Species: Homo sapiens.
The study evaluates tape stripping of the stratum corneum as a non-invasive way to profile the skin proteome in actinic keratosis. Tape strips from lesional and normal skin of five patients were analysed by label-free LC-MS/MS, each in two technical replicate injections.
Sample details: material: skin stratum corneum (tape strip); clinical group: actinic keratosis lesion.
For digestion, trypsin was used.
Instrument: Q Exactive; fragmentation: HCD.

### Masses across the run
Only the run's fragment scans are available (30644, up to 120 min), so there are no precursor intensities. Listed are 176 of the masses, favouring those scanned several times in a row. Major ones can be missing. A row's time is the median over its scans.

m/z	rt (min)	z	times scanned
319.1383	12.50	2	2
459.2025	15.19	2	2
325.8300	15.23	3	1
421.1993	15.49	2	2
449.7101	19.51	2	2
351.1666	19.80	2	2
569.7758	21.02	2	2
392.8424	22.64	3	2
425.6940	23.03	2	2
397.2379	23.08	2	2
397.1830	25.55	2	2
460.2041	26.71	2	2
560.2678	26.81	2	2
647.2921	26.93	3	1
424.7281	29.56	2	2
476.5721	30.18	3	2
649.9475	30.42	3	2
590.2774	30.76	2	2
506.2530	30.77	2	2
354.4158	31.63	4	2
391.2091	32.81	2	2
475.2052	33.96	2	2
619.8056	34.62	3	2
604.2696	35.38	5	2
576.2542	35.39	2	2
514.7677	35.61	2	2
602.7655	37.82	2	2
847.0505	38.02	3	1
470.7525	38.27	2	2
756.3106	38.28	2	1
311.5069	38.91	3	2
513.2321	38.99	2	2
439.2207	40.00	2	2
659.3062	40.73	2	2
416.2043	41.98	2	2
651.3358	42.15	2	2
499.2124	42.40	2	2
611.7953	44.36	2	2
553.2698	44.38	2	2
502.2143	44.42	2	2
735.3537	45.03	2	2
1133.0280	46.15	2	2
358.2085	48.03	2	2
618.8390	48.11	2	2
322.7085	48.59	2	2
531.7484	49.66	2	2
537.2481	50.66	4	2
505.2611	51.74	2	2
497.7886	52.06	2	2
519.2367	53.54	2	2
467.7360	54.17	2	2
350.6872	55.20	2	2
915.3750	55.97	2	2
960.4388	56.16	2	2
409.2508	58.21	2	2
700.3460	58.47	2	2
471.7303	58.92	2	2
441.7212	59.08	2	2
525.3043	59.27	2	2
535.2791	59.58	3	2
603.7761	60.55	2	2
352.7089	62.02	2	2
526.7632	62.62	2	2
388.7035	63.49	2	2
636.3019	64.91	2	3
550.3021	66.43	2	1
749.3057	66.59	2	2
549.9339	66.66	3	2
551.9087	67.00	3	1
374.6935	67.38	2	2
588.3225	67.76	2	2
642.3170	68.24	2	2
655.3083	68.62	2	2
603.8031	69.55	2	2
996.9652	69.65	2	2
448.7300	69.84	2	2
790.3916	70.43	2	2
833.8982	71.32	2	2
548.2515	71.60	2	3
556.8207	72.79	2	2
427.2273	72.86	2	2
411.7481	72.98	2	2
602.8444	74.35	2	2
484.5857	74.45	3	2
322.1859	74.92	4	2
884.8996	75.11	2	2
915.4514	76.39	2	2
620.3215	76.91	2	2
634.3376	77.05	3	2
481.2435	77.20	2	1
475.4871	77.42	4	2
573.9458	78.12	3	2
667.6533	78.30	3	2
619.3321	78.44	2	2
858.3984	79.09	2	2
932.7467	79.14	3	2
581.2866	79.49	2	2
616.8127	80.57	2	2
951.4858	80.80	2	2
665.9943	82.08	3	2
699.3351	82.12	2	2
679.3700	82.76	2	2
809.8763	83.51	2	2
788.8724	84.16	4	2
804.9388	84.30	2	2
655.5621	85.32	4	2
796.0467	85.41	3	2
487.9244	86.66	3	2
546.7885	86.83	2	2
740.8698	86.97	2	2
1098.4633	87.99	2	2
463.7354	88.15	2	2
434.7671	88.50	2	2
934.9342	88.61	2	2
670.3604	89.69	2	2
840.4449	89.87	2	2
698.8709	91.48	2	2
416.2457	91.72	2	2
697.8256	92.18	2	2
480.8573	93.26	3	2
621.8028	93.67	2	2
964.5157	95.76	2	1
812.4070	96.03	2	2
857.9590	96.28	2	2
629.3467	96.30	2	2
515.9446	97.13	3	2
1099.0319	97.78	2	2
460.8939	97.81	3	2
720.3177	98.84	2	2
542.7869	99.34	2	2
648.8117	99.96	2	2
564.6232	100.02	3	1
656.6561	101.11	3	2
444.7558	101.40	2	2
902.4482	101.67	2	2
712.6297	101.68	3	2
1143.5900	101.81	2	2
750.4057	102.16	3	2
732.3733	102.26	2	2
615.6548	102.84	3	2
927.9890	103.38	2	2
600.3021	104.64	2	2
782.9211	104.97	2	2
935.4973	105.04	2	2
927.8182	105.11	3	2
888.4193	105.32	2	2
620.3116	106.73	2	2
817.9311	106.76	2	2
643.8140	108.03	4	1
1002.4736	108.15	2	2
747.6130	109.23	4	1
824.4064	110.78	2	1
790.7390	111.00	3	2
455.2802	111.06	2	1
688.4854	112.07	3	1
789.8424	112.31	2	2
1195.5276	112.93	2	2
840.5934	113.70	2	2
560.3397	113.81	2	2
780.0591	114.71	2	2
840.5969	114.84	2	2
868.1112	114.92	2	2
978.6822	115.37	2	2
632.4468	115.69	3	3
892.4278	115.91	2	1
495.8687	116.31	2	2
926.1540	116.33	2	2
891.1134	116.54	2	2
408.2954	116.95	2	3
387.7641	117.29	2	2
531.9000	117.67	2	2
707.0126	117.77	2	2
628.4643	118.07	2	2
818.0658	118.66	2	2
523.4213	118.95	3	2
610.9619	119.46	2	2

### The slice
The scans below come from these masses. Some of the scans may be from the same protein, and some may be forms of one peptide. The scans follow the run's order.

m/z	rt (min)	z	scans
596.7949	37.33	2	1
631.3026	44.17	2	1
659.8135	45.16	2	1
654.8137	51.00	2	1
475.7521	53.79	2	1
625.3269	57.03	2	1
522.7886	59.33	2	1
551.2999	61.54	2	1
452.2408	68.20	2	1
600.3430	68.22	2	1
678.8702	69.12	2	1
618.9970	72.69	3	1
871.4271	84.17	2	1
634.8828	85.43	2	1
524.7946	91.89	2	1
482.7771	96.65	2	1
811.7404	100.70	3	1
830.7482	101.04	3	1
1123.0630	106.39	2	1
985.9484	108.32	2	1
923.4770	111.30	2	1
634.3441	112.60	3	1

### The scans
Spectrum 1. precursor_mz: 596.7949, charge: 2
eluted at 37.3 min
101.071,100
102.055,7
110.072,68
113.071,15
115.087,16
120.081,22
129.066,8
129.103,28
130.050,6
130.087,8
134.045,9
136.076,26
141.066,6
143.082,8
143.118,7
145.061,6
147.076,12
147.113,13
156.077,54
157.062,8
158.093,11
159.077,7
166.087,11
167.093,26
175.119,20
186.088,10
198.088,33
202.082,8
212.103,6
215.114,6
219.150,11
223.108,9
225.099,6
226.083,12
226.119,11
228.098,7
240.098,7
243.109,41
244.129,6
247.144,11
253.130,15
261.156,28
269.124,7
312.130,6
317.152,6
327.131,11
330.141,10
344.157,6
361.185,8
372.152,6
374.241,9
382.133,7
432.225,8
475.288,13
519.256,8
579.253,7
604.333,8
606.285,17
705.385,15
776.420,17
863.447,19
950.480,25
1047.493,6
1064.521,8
Top candidate: (cam)-ANSSATETINK, fair, 70%
Assigned peaks: 147.113 (y1), 261.156 (y2), 374.241 (y3), 475.288 (y4), 604.333 (y5), 705.385 (y6), 776.420 (y7), 863.447 (y8), 432.225 (y8²⁺), 950.480 (y9), 1064.521 (y10), 129.066 (b1), 243.109 (b2), 330.141 (b3), 129.103 (y1-H2O), 130.087 (y1-NH3), 244.129 (y2-NH3), 1047.493 (y10-NH3), 225.099 (b2-H2O), 226.083 (b2-NH3), 312.130 (b3-H2O), 101.071 (a1), 215.114 (a2), 102.055 (E immonium)

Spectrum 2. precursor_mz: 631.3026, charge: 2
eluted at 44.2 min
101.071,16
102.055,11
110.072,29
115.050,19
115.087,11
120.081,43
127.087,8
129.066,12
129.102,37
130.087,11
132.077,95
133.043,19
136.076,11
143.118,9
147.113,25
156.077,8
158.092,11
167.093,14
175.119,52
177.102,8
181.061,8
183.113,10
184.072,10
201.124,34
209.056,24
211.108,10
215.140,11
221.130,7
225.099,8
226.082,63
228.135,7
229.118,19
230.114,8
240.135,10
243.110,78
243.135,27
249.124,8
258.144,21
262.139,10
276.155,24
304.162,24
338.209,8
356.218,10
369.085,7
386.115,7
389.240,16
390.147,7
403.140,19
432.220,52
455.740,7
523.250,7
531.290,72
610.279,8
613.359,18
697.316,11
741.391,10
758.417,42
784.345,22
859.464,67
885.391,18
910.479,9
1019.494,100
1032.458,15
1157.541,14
Top candidate: NQC(cam)TQVVQER, firm, 99%
Assigned peaks: 175.119 (y1), 304.162 (y2), 432.220 (y3), 531.290 (y4), 758.417 (y6), 859.464 (y7), 1019.494 (y8), 243.110 (b2), 403.140 (b3), 158.092 (y1-NH3), 741.391 (y6-NH3), 225.099 (b2-H2O), 226.082 (b2-NH3), 386.115 (b3-NH3), 228.135 (internal QV), 230.114 (internal TQ), 390.147 (internal QC(cam)T), 101.071 (Q immonium), 102.055 (E immonium), 133.043 (C(cam) immonium)

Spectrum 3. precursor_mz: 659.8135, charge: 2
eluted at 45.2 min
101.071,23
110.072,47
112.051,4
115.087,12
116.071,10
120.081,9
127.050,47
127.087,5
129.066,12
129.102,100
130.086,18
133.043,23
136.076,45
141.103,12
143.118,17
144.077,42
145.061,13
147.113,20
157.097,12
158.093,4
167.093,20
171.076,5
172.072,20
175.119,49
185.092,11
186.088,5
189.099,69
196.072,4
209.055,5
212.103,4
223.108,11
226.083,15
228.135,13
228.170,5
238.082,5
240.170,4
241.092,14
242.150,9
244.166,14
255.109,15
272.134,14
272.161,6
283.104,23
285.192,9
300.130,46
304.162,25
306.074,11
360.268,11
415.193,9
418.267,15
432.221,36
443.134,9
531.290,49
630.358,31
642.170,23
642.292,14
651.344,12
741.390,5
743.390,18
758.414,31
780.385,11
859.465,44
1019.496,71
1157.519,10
Compared with scan 2, the neutral mass is about 57.02 Da heavier. The peaks in common include that scan's y1, y2, y3, y4, y6, y7 and y8. Moved by the same mass: that scan's b2 to 300.130.
Top candidate: (cam)-NQC(cam)TQVVQER, good, 85%
Assigned peaks: 175.119 (y1), 304.162 (y2), 432.221 (y3), 531.290 (y4), 630.358 (y5), 758.414 (y6), 859.465 (y7), 1019.496 (y8), 172.072 (b1), 300.130 (b2), 158.093 (y1-NH3), 415.193 (y3-NH3), 741.390 (y6-NH3), 283.104 (b2-NH3), 443.134 (b3-NH3), 144.077 (a1), 272.134 (a2), 101.071 (Q immonium), 133.043 (C(cam) immonium)

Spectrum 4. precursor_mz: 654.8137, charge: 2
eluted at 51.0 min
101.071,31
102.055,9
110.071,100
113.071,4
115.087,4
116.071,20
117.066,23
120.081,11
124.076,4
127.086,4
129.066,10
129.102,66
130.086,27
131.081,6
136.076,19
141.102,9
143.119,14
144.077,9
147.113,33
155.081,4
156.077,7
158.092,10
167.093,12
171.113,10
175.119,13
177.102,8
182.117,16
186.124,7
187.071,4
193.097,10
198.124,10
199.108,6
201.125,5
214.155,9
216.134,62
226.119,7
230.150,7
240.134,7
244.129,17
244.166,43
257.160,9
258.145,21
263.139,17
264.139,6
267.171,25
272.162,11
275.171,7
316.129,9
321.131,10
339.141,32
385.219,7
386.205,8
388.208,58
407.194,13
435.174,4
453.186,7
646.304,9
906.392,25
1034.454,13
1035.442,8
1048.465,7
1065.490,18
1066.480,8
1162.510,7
Top candidate: (cam)-SVEDRFDQQK, speculative, 35%
Assigned peaks: 147.113 (y1), 275.171 (y2), 1065.490 (y8), 244.129 (b2), 906.392 (b7), 1034.454 (b8), 1162.510 (b9), 129.102 (y1-H2O), 130.086 (y1-NH3), 257.160 (y2-H2O), 258.145 (y2-NH3), 385.219 (y3-H2O), 386.205 (y3-NH3), 1048.465 (y8-NH3), 226.119 (b2-H2O), 117.066 (a1), 216.134 (a2), 646.304 (p-NH3²⁺), 101.071 (Q immonium), 102.055 (E immonium), 120.081 (F immonium)

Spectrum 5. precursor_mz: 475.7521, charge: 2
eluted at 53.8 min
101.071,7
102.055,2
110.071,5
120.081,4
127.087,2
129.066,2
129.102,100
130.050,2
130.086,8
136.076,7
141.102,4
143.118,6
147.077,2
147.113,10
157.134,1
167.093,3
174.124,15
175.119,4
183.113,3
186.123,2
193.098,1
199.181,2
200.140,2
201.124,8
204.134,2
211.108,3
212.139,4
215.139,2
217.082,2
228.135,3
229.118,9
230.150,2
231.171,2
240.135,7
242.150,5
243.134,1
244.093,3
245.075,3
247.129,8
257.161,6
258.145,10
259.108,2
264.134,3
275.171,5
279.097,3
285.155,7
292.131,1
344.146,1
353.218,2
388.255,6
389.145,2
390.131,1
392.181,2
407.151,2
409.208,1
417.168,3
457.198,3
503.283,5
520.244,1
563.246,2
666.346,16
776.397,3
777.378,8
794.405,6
Top candidate: (cam)-VQYDLQK, good, 90%
Assigned peaks: 147.113 (y1), 275.171 (y2), 388.255 (y3), 503.283 (y4), 666.346 (y5), 794.405 (y6), 285.155 (b2), 563.246 (b4), 130.086 (y1-NH3), 258.145 (y2-NH3), 776.397 (y6-H2O), 777.378 (y6-NH3), 129.102 (a1), 257.161 (a2), 201.124 (internal DL-CO), 229.118 (internal DL), 242.150 (internal LQ), 264.134 (internal QY-CO), 279.097 (internal YD), 292.131 (internal QY), 392.181 (internal YDL), 520.244 (internal QYDL), 101.071 (Q immonium), 136.076 (Y immonium)

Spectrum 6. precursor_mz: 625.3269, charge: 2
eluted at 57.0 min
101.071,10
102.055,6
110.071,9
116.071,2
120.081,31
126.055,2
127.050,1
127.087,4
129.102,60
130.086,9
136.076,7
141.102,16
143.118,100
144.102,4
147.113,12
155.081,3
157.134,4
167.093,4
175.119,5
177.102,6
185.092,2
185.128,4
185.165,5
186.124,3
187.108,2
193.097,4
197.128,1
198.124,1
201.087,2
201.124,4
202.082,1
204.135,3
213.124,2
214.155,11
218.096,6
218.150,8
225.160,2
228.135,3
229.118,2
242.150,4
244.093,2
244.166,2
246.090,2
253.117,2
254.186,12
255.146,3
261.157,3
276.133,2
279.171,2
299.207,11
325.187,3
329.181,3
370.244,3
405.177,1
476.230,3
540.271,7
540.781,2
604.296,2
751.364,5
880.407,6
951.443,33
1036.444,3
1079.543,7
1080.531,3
Top candidate: (cam)-LKAEFQEEAK, good, 90%
Assigned peaks: 147.113 (y1), 218.150 (y2), 476.230 (y4), 604.296 (y5), 751.364 (y6), 880.407 (y7), 951.443 (y8), 1079.543 (y9), 540.271 (y9²⁺), 299.207 (b2), 370.244 (b3), 129.102 (y1-H2O), 130.086 (y1-NH3), 201.124 (y2-NH3), 329.181 (y3-H2O), 143.118 (a1), 201.087 (internal AE), 276.133 (internal FQ), 405.177 (internal EFQ), 101.071 (Q immonium), 102.055 (E immonium), 120.081 (F immonium)

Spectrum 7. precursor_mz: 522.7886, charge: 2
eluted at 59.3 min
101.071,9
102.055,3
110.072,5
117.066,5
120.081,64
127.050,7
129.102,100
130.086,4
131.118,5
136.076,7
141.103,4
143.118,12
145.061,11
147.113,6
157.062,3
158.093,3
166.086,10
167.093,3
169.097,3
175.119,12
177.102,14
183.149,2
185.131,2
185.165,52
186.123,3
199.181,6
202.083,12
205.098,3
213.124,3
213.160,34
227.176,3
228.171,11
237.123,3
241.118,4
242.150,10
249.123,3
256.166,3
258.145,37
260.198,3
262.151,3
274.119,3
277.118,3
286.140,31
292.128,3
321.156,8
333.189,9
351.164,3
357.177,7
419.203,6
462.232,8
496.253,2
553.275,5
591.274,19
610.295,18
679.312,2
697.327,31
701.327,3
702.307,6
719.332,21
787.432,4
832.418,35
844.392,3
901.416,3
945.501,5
Top candidate: VLLQEEGTR, firm, 99%
Assigned peaks: 175.119 (y1), 333.189 (y3), 462.232 (y4), 591.274 (y5), 719.332 (y6), 832.418 (y7), 945.501 (y8), 213.160 (b2), 158.093 (y1-NH3), 701.327 (y6-H2O), 702.307 (y6-NH3), 351.164 (y6-H2O²⁺), 185.165 (a2), 101.071 (Q immonium), 102.055 (E immonium)

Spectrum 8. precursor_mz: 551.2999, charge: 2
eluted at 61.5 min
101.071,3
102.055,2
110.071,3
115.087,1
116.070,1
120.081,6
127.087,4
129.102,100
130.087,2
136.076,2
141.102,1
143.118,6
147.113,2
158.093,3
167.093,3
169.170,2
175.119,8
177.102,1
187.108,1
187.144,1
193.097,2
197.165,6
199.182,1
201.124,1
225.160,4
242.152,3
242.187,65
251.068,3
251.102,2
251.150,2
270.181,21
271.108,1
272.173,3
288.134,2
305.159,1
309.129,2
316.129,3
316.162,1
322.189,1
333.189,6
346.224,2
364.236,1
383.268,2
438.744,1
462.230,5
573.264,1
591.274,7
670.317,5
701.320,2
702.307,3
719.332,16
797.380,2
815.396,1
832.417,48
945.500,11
Relative to scan 7, the neutral mass is about 57.02 Da heavier. Recurring here: scan 7's y1, y3, y4, y5, y6, y7 and y8. Moved by the same mass: scan 7's b2 to 270.181.
Top candidate: (cam)-VLLQEEGTR, good, 85%
Assigned peaks: 175.119 (y1), 333.189 (y3), 462.230 (y4), 591.274 (y5), 719.332 (y6), 832.417 (y7), 945.500 (y8), 270.181 (b2), 383.268 (b3), 158.093 (y1-NH3), 316.162 (y3-NH3), 573.264 (y5-H2O), 701.320 (y6-H2O), 702.307 (y6-NH3), 815.396 (y7-NH3), 129.102 (a1), 242.187 (a2), 242.152 (internal LQ), 101.071 (Q immonium), 102.055 (E immonium)

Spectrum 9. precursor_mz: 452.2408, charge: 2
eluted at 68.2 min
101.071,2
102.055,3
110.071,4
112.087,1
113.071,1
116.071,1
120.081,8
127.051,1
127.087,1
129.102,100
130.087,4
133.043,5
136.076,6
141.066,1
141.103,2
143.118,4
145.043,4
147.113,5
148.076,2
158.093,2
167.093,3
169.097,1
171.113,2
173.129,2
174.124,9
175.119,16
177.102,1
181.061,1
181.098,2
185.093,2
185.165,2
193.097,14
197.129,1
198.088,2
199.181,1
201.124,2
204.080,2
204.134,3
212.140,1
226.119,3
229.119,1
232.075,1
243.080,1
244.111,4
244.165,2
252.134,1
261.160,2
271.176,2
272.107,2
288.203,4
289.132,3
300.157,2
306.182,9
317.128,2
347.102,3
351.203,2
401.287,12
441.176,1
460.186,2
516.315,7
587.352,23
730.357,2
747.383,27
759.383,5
Top candidate: (cam)-VC(cam)ADLIR, good, 90%
Assigned peaks: 175.119 (y1), 288.203 (y2), 401.287 (y3), 516.315 (y4), 587.352 (y5), 747.383 (y6), 317.128 (b2), 158.093 (y1-NH3), 271.176 (y2-NH3), 730.357 (y6-NH3), 129.102 (a1), 289.132 (a2), 201.124 (internal DL-CO), 204.080 (internal C(cam)A-CO), 229.119 (internal DL), 232.075 (internal C(cam)A), 300.157 (internal ADL), 347.102 (internal C(cam)AD), 460.186 (internal C(cam)ADL), 112.087 (R-NH3 immonium), 133.043 (C(cam) immonium)

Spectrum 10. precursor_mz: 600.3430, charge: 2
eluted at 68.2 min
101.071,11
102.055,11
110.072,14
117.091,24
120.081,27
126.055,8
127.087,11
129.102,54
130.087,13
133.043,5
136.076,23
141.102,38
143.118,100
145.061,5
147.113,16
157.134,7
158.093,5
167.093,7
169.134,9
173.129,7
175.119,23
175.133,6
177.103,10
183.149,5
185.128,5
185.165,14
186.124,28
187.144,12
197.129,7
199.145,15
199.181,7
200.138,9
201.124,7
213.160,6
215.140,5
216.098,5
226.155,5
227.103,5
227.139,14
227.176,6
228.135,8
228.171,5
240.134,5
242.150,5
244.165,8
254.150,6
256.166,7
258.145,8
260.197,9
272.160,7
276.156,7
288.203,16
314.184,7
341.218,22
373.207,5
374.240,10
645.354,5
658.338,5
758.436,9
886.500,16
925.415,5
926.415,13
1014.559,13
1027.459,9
Top candidate: (cam)-KQQLEVELR, fair, 65% / K(cam)QQLEVELR, speculative, 25%
Same sequence; the site is what is uncertain.
Assigned peaks for the leading candidate: 175.119 (y1), 288.203 (y2), 645.354 (y5), 758.436 (y6), 886.500 (y7), 1014.559 (y8), 186.124 (b1), 314.184 (b2), 158.093 (y1-NH3), 101.071 (Q immonium), 102.055 (E immonium)

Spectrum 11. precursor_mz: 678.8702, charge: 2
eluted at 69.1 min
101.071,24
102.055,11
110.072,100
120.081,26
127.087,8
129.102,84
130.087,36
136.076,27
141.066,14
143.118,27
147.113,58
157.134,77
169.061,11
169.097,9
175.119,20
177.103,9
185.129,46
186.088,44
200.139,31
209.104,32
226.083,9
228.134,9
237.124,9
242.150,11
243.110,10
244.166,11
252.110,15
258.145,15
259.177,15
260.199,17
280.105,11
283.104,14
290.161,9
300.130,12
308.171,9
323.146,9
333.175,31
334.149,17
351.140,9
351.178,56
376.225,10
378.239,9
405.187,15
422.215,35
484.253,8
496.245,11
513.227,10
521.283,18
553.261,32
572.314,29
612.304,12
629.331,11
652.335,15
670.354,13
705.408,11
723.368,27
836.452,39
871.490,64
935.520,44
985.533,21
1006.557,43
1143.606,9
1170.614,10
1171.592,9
Top candidate: VNHAVLAVGYGEK, firm, 99%
Assigned peaks: 147.113 (y1), 333.175 (y3), 496.245 (y4), 553.261 (y5), 652.335 (y6), 723.368 (y7), 836.452 (y8), 935.520 (y9), 1006.557 (y10), 1143.606 (y11), 572.314 (y11²⁺), 629.331 (y12²⁺), 351.178 (b3), 422.215 (b4), 521.283 (b5), 705.408 (b7), 129.102 (y1-H2O), 130.087 (y1-NH3), 258.145 (y2-H2O), 334.149 (b3-NH3), 405.187 (b4-NH3), 670.354 (p-NH3²⁺), 157.134 (internal LA-CO), 185.129 (internal LA), 209.104 (internal HA), 228.134 (internal AVG), 252.110 (internal NH), 308.171 (internal HAV), 323.146 (internal NHA), 102.055 (E immonium), 110.072 (H immonium), 136.076 (Y immonium)

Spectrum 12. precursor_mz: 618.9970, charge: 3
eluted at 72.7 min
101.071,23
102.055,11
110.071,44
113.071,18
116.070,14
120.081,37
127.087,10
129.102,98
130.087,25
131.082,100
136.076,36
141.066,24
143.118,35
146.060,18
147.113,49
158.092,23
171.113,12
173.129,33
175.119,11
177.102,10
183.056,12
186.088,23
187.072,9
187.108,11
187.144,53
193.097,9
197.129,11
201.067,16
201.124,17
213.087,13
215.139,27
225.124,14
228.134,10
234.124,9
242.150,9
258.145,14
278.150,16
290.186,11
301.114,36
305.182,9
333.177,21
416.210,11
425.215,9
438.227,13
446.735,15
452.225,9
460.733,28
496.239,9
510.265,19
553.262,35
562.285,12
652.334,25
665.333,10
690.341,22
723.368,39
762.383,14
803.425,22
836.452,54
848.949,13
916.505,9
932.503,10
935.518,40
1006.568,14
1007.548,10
Against scan 11, this peptide measures about 498.24 Da heavier. The peaks in common include scan 11's y3, y4, y5, y6, y7, y8, y9 and y10.
Top candidate: (cam)-TPDKVNHAVLAVGYGEK, fair, 70% / TPDKVNH(cam)AVLAVGYGEK, speculative, 10%
Same sequence; the site is what is uncertain.
Assigned peaks for the leading candidate: 147.113 (y1), 333.177 (y3), 496.239 (y4), 553.262 (y5), 652.334 (y6), 723.368 (y7), 836.452 (y8), 935.518 (y9), 1006.568 (y10), 848.949 (y16²⁺), 425.215 (b7²⁺), 460.733 (b8²⁺), 510.265 (b9²⁺), 129.102 (y1-H2O), 130.087 (y1-NH3), 258.145 (y2-H2O), 416.210 (b7-H2O²⁺), 452.225 (b8-NH3²⁺), 131.082 (a1), 228.134 (a2), 143.118 (internal AV-CO), 171.113 (internal AV), 187.072 (internal GE), 213.087 (internal PD), 102.055 (E immonium), 110.071 (H immonium), 136.076 (Y immonium)

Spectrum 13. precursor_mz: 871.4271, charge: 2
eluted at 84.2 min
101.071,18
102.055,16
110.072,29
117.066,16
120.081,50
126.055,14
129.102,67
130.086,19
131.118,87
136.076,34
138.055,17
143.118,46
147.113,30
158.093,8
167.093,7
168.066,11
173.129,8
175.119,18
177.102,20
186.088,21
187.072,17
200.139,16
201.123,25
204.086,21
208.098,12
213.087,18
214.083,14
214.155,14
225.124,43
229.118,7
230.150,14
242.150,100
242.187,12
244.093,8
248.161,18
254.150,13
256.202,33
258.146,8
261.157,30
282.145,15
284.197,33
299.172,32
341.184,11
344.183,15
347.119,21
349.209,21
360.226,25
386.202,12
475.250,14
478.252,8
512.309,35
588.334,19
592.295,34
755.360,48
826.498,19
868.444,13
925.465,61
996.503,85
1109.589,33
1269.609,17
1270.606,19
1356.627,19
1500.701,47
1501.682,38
Top candidate: LQGSSC(cam)IAGIYNETTK, firm, 99%
Assigned peaks: 147.113 (y1), 248.161 (y2), 349.209 (y3), 478.252 (y4), 592.295 (y5), 755.360 (y6), 868.444 (y7), 925.465 (y8), 996.503 (y9), 1109.589 (y10), 1269.609 (y11), 1500.701 (y14), 242.150 (b2), 299.172 (b3), 386.202 (b4), 129.102 (y1-H2O), 130.086 (y1-NH3), 230.150 (y2-H2O), 225.124 (b2-NH3), 282.145 (b3-NH3), 214.155 (a2), 158.093 (internal QG-CO), 186.088 (internal QG), 244.093 (internal NE), 101.071 (Q immonium), 102.055 (E immonium), 136.076 (Y immonium), 1270.606 (y11+i)

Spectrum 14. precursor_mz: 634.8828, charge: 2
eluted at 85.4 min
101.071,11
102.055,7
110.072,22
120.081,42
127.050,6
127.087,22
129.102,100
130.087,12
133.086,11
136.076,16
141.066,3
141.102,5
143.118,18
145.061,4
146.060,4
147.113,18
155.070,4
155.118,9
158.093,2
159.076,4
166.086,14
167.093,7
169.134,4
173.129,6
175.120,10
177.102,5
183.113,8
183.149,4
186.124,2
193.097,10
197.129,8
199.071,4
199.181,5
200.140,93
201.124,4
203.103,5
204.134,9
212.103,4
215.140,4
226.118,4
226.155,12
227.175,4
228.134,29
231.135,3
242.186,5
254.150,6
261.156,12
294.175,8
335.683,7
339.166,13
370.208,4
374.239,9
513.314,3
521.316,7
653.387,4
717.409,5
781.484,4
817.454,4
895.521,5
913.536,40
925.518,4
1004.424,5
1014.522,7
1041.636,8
Top candidate: (cam)-GIKPVTLELGGK, fair, 70%
Assigned peaks: 147.113 (y1), 204.134 (y2), 261.156 (y3), 374.239 (y4), 717.409 (y7), 913.536 (y9), 1041.636 (y10), 521.316 (y10²⁺), 228.134 (b2), 895.521 (b8), 129.102 (y1-H2O), 130.087 (y1-NH3), 186.124 (y2-H2O), 200.140 (a2), 653.387 (internal PVTLEL), 102.055 (E immonium)

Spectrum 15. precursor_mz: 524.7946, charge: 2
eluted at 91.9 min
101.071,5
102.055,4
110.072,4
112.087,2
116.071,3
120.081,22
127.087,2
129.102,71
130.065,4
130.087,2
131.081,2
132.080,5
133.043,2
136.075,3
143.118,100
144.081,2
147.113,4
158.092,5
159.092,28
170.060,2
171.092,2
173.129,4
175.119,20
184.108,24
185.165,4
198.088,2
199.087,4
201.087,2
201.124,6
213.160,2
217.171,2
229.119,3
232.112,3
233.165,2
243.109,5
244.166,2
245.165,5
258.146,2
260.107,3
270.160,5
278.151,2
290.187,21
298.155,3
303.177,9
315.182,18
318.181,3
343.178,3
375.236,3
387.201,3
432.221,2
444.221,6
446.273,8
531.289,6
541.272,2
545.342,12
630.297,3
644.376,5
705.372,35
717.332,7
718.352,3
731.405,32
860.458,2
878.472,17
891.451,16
Top candidate: (cam)-IFSIVEQR, good, 85%
Assigned peaks: 175.119 (y1), 303.177 (y2), 432.221 (y3), 531.289 (y4), 644.376 (y5), 731.405 (y6), 878.472 (y7), 318.181 (b2), 158.092 (y1-NH3), 860.458 (y7-H2O), 387.201 (b3-H2O), 143.118 (a1), 290.187 (a2), 173.129 (internal SI-CO), 185.165 (internal IV-CO), 201.124 (internal SI), 213.160 (internal IV), 229.119 (internal VE), 101.071 (Q immonium), 102.055 (E immonium), 112.087 (R-NH3 immonium), 120.081 (F immonium)

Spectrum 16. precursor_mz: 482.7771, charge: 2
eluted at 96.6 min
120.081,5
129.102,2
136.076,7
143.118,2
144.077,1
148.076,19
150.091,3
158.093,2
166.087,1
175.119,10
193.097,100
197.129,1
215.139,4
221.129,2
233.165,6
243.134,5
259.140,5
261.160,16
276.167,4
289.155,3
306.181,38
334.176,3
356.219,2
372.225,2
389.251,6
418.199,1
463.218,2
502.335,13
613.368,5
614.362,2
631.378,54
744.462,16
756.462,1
Top candidate: (cam)-YIELLTR, good, 85%
Assigned peaks: 175.119 (y1), 276.167 (y2), 389.251 (y3), 502.335 (y4), 631.378 (y5), 744.462 (y6), 334.176 (b2), 463.218 (b3), 158.093 (y1-NH3), 259.140 (y2-NH3), 372.225 (y3-NH3), 613.368 (y5-H2O), 193.097 (a1), 306.181 (a2), 197.129 (internal LT-H2O), 215.139 (internal LT), 243.134 (internal IE), 356.219 (internal IEL), 136.076 (Y immonium)

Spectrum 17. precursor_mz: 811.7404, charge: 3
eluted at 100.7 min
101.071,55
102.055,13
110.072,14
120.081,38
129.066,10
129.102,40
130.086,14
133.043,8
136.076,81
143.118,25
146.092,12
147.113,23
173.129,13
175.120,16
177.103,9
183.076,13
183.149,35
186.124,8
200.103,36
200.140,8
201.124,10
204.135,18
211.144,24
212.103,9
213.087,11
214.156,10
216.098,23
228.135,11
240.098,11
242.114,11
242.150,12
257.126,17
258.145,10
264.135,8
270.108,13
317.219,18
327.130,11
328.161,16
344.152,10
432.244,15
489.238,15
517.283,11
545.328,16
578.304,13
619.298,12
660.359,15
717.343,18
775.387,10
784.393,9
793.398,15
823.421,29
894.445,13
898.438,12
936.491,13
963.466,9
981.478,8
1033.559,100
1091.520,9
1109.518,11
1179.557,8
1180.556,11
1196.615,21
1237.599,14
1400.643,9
Top candidate: AQQIHSQTSQQYPLYDLDLGK, firm, 99%
Assigned peaks: 147.113 (y1), 204.135 (y2), 317.219 (y3), 432.244 (y4), 545.328 (y5), 660.359 (y6), 823.421 (y7), 1033.559 (y9), 517.283 (y9²⁺), 1196.615 (y10), 200.103 (b2), 328.161 (b3), 578.304 (b5), 793.398 (b7), 894.445 (b8), 981.478 (b9), 1237.599 (b11), 619.298 (b11²⁺), 1400.643 (b12), 129.102 (y1-H2O), 130.086 (y1-NH3), 186.124 (y2-H2O), 183.076 (b2-NH3), 775.387 (b7-H2O), 963.466 (b9-H2O), 1091.520 (b10-H2O), 183.149 (internal PL-CO), 211.144 (internal PL), 214.156 (internal QI-CO), 216.098 (internal SQ), 242.150 (internal QI), 257.126 (internal QQ), 489.238 (internal PLYD), 717.343 (internal PLYDLD), 101.071 (Q immonium), 110.072 (H immonium), 136.076 (Y immonium)

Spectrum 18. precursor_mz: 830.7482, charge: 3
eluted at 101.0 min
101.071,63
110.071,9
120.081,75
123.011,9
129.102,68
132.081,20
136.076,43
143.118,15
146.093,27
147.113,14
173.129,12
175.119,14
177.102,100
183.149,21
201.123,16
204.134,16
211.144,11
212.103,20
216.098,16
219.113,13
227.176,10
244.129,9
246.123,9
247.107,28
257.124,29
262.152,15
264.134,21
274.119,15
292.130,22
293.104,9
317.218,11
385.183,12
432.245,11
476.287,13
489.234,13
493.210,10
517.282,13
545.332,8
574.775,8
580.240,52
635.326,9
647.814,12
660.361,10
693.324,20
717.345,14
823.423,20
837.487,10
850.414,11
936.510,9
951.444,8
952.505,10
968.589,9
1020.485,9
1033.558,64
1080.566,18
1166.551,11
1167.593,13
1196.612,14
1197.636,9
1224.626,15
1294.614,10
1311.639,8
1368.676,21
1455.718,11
Relative to scan 17, the neutral mass is about 57.02 Da heavier. Shared peaks include scan 17's y3, y4, y5, y6, y7, y9, y9²⁺ and y10. Shifted by that mass: scan 17's b2 to 257.124, b3 to 385.183, b5 to 635.326, b7 to 850.414, b11 to 1294.614.
Top candidate: (cam)-AQQIHSQTSQQYPLYDLDLGK, fair, 65%
Assigned peaks: 147.113 (y1), 204.134 (y2), 317.218 (y3), 432.245 (y4), 545.332 (y5), 660.361 (y6), 823.423 (y7), 936.510 (y8), 1033.558 (y9), 517.282 (y9²⁺), 1196.612 (y10), 257.124 (b2), 385.183 (b3), 635.326 (b5), 850.414 (b7), 1166.551 (b10), 1294.614 (b11), 647.814 (b11²⁺), 129.102 (y1-H2O), 1020.485 (b9-H2O), 574.775 (b10-H2O²⁺), 101.071 (a1), 489.234 (internal PLYD), 717.345 (internal PLYDLD), 110.071 (H immonium), 136.076 (Y immonium)

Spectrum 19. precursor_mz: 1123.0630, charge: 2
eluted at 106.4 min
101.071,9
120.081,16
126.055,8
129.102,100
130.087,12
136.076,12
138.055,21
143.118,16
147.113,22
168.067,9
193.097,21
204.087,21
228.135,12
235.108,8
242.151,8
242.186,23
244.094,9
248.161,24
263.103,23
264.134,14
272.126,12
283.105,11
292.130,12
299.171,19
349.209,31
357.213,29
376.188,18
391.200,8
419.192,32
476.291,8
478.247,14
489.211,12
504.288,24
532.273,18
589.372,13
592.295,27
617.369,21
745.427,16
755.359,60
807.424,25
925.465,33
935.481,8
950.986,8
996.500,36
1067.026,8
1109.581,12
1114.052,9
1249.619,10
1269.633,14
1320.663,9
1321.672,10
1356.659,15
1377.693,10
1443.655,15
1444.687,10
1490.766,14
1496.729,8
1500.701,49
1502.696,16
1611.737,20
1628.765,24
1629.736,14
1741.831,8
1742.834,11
Relative to scan 13, the neutral mass is about 503.27 Da heavier. Recurring here: that scan's y4, y5, y6, y8, y9, y10, y11 and y14. Shifted by that mass: that scan's b2 to 745.427 (b6 here).
Top candidate: IKDFLQGSSC(cam)IAGIYNETTK, firm, 99%
Assigned peaks: 147.113 (y1), 248.161 (y2), 349.209 (y3), 478.247 (y4), 592.295 (y5), 755.359 (y6), 925.465 (y8), 996.500 (y9), 1109.581 (y10), 1269.633 (y11), 1356.659 (y12), 1500.701 (y14), 1628.765 (y15), 1741.831 (y16), 242.186 (b2), 357.213 (b3), 504.288 (b4), 617.369 (b5), 745.427 (b6), 1249.619 (b11), 1320.663 (b12), 1377.693 (b13), 1490.766 (b14), 129.102 (y1-H2O), 130.087 (y1-NH3), 1611.737 (y15-NH3), 476.291 (a4), 589.372 (a5), 1114.052 (p-H2O²⁺), 235.108 (internal DF-CO), 242.151 (internal LQ), 244.094 (internal NE), 263.103 (internal DF), 299.171 (internal LQG), 376.188 (internal DFL), 391.200 (internal KDF), 101.071 (Q immonium), 120.081 (F immonium), 136.076 (Y immonium), 1321.672 (b12+i), 1742.834 (y16+i)

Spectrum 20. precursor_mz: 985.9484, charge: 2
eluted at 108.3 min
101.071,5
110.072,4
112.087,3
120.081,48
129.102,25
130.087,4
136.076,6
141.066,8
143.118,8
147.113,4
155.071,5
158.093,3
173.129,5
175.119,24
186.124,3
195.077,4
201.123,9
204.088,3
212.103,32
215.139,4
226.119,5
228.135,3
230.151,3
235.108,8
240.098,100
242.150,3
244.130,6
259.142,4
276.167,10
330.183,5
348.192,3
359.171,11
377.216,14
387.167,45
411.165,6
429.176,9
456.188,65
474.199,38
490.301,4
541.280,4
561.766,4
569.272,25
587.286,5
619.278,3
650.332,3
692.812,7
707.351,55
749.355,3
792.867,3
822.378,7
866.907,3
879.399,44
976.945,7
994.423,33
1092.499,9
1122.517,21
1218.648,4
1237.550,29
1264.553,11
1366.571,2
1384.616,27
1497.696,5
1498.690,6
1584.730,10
Top candidate: unidentified

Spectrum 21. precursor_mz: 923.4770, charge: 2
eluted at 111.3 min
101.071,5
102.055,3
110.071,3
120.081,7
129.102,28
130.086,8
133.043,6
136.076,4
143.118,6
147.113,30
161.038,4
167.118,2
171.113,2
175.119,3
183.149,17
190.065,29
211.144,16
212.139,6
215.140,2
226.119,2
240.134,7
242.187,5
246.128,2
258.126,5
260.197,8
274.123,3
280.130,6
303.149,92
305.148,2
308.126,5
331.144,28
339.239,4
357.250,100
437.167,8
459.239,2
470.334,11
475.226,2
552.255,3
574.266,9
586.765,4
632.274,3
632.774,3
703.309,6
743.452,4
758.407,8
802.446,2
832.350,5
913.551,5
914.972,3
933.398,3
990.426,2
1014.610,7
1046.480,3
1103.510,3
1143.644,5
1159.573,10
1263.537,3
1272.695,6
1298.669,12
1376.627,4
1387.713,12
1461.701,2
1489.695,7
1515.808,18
Top candidate: (cam)-C(cam)IKDEETGLC(cam)LLPLK, tentative, 45%
Assigned peaks: 147.113 (y1), 260.197 (y2), 357.250 (y3), 470.334 (y4), 743.452 (y6), 913.551 (y8), 1014.610 (y9), 1143.644 (y10), 1272.695 (y11), 1387.713 (y12), 1515.808 (y13), 758.407 (y13²⁺), 331.144 (b2), 459.239 (b3), 574.266 (b4), 703.309 (b5), 832.350 (b6), 933.398 (b7), 990.426 (b8), 1103.510 (b9), 552.255 (b9²⁺), 1263.537 (b10), 632.274 (b10²⁺), 1376.627 (b11), 1489.695 (b12), 129.102 (y1-H2O), 130.086 (y1-NH3), 242.187 (y2-H2O), 339.239 (y3-H2O), 190.065 (a1), 303.149 (a2), 1461.701 (a12), 914.972 (p-NH3²⁺), 143.118 (internal GL-CO), 171.113 (internal GL), 183.149 (internal LP-CO), 211.144 (internal LP), 246.128 (internal LC(cam)-CO), 274.123 (internal LC(cam)), 102.055 (E immonium), 133.043 (C(cam) immonium), 632.774 (b10²⁺+i)

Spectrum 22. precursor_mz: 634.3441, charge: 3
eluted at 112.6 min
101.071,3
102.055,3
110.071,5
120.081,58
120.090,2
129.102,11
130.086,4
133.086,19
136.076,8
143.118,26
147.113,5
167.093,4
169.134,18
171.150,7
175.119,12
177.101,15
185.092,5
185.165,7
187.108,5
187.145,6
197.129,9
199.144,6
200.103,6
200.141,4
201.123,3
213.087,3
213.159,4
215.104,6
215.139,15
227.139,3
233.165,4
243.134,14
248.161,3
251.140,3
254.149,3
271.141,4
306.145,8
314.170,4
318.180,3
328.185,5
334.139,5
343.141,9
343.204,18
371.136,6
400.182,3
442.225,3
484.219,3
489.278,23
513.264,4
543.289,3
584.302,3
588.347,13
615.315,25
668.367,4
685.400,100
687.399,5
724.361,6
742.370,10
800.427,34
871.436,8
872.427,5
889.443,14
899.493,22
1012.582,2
Top candidate: LEAQAATGFIVDPVSNLR, firm, 99%
Assigned peaks: 175.119 (y1), 489.278 (y4), 588.347 (y5), 685.400 (y6), 343.204 (y6²⁺), 800.427 (y7), 899.493 (y8), 1012.582 (y9), 243.134 (b2), 314.170 (b3), 442.225 (b4), 513.264 (b5), 584.302 (b6), 742.370 (b8), 889.443 (b9), 668.367 (y6-NH3), 724.361 (b8-H2O), 871.436 (b9-H2O), 215.139 (a2), 169.134 (internal PV-CO), 185.092 (internal DP-CO), 185.165 (internal IV-CO), 187.108 (internal VS), 197.129 (internal PV), 200.103 (internal AQ), 213.087 (internal DP), 213.159 (internal IV), 215.104 (internal VD), 271.141 (internal AQA), 306.145 (internal TGF), 318.180 (internal GFI), 328.185 (internal IVD), 400.182 (internal EAQA), 101.071 (Q immonium), 102.055 (E immonium), 120.081 (F immonium)

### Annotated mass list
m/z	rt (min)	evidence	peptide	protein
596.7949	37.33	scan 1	(cam)-ANSSATETINK (uncertain)	DSP, if the peptide is right
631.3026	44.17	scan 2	NQC(cam)TQVVQER	DSP
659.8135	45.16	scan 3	(cam)-NQC(cam)TQVVQER	DSP
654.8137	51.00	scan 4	(cam)-SVEDRFDQQK (only a guess)	DSP, if the peptide is right
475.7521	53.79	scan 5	(cam)-VQYDLQK	DSP
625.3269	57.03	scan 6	(cam)-LKAEFQEEAK	DSP
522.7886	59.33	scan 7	VLLQEEGTR	DSP
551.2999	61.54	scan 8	(cam)-VLLQEEGTR	DSP
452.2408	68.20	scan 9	(cam)-VC(cam)ADLIR	RPS20
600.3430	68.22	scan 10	(cam)-KQQLEVELR (site uncertain)	DSP
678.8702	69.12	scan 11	VNHAVLAVGYGEK	CTSH
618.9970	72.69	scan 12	(cam)-TPDKVNHAVLAVGYGEK (site uncertain)	CTSH
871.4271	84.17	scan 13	LQGSSC(cam)IAGIYNETTK	DSP
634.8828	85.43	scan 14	(cam)-GIKPVTLELGGK (uncertain)	ALDH9A1, if the peptide is right
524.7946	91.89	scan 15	(cam)-IFSIVEQR	HARS1
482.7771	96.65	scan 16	(cam)-YIELLTR	DSP
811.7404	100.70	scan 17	AQQIHSQTSQQYPLYDLDLGK	DSP
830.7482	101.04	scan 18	(cam)-AQQIHSQTSQQYPLYDLDLGK (uncertain)	DSP, if the peptide is right
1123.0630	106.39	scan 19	IKDFLQGSSC(cam)IAGIYNETTK	DSP
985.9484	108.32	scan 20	unlabelled	-
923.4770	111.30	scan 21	(cam)-C(cam)IKDEETGLC(cam)LLPLK (only a guess)	DSP, if the peptide is right
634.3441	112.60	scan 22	LEAQAATGFIVDPVSNLR	DSP

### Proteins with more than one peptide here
- Scans 2, 3, 5, 6, 7, 8, 10, 13, 16, 17, 19 and 22: 10 peptides of Desmoplakin (DSP, P15924). These scans cover residues 835-855, 1003-1009, 1176-1184, 1330-1339, 1444-1452, 1510-1516, 1803-1812, 2250-2269 and 2292-2309 of its 2871 residues. Scans 1, 4, 18 and 21 may belong here too.
- Scans 11 and 12: 2 peptides of Pro-cathepsin H (CTSH, P09668). These scans cover residues 275-291 of its 335 residues.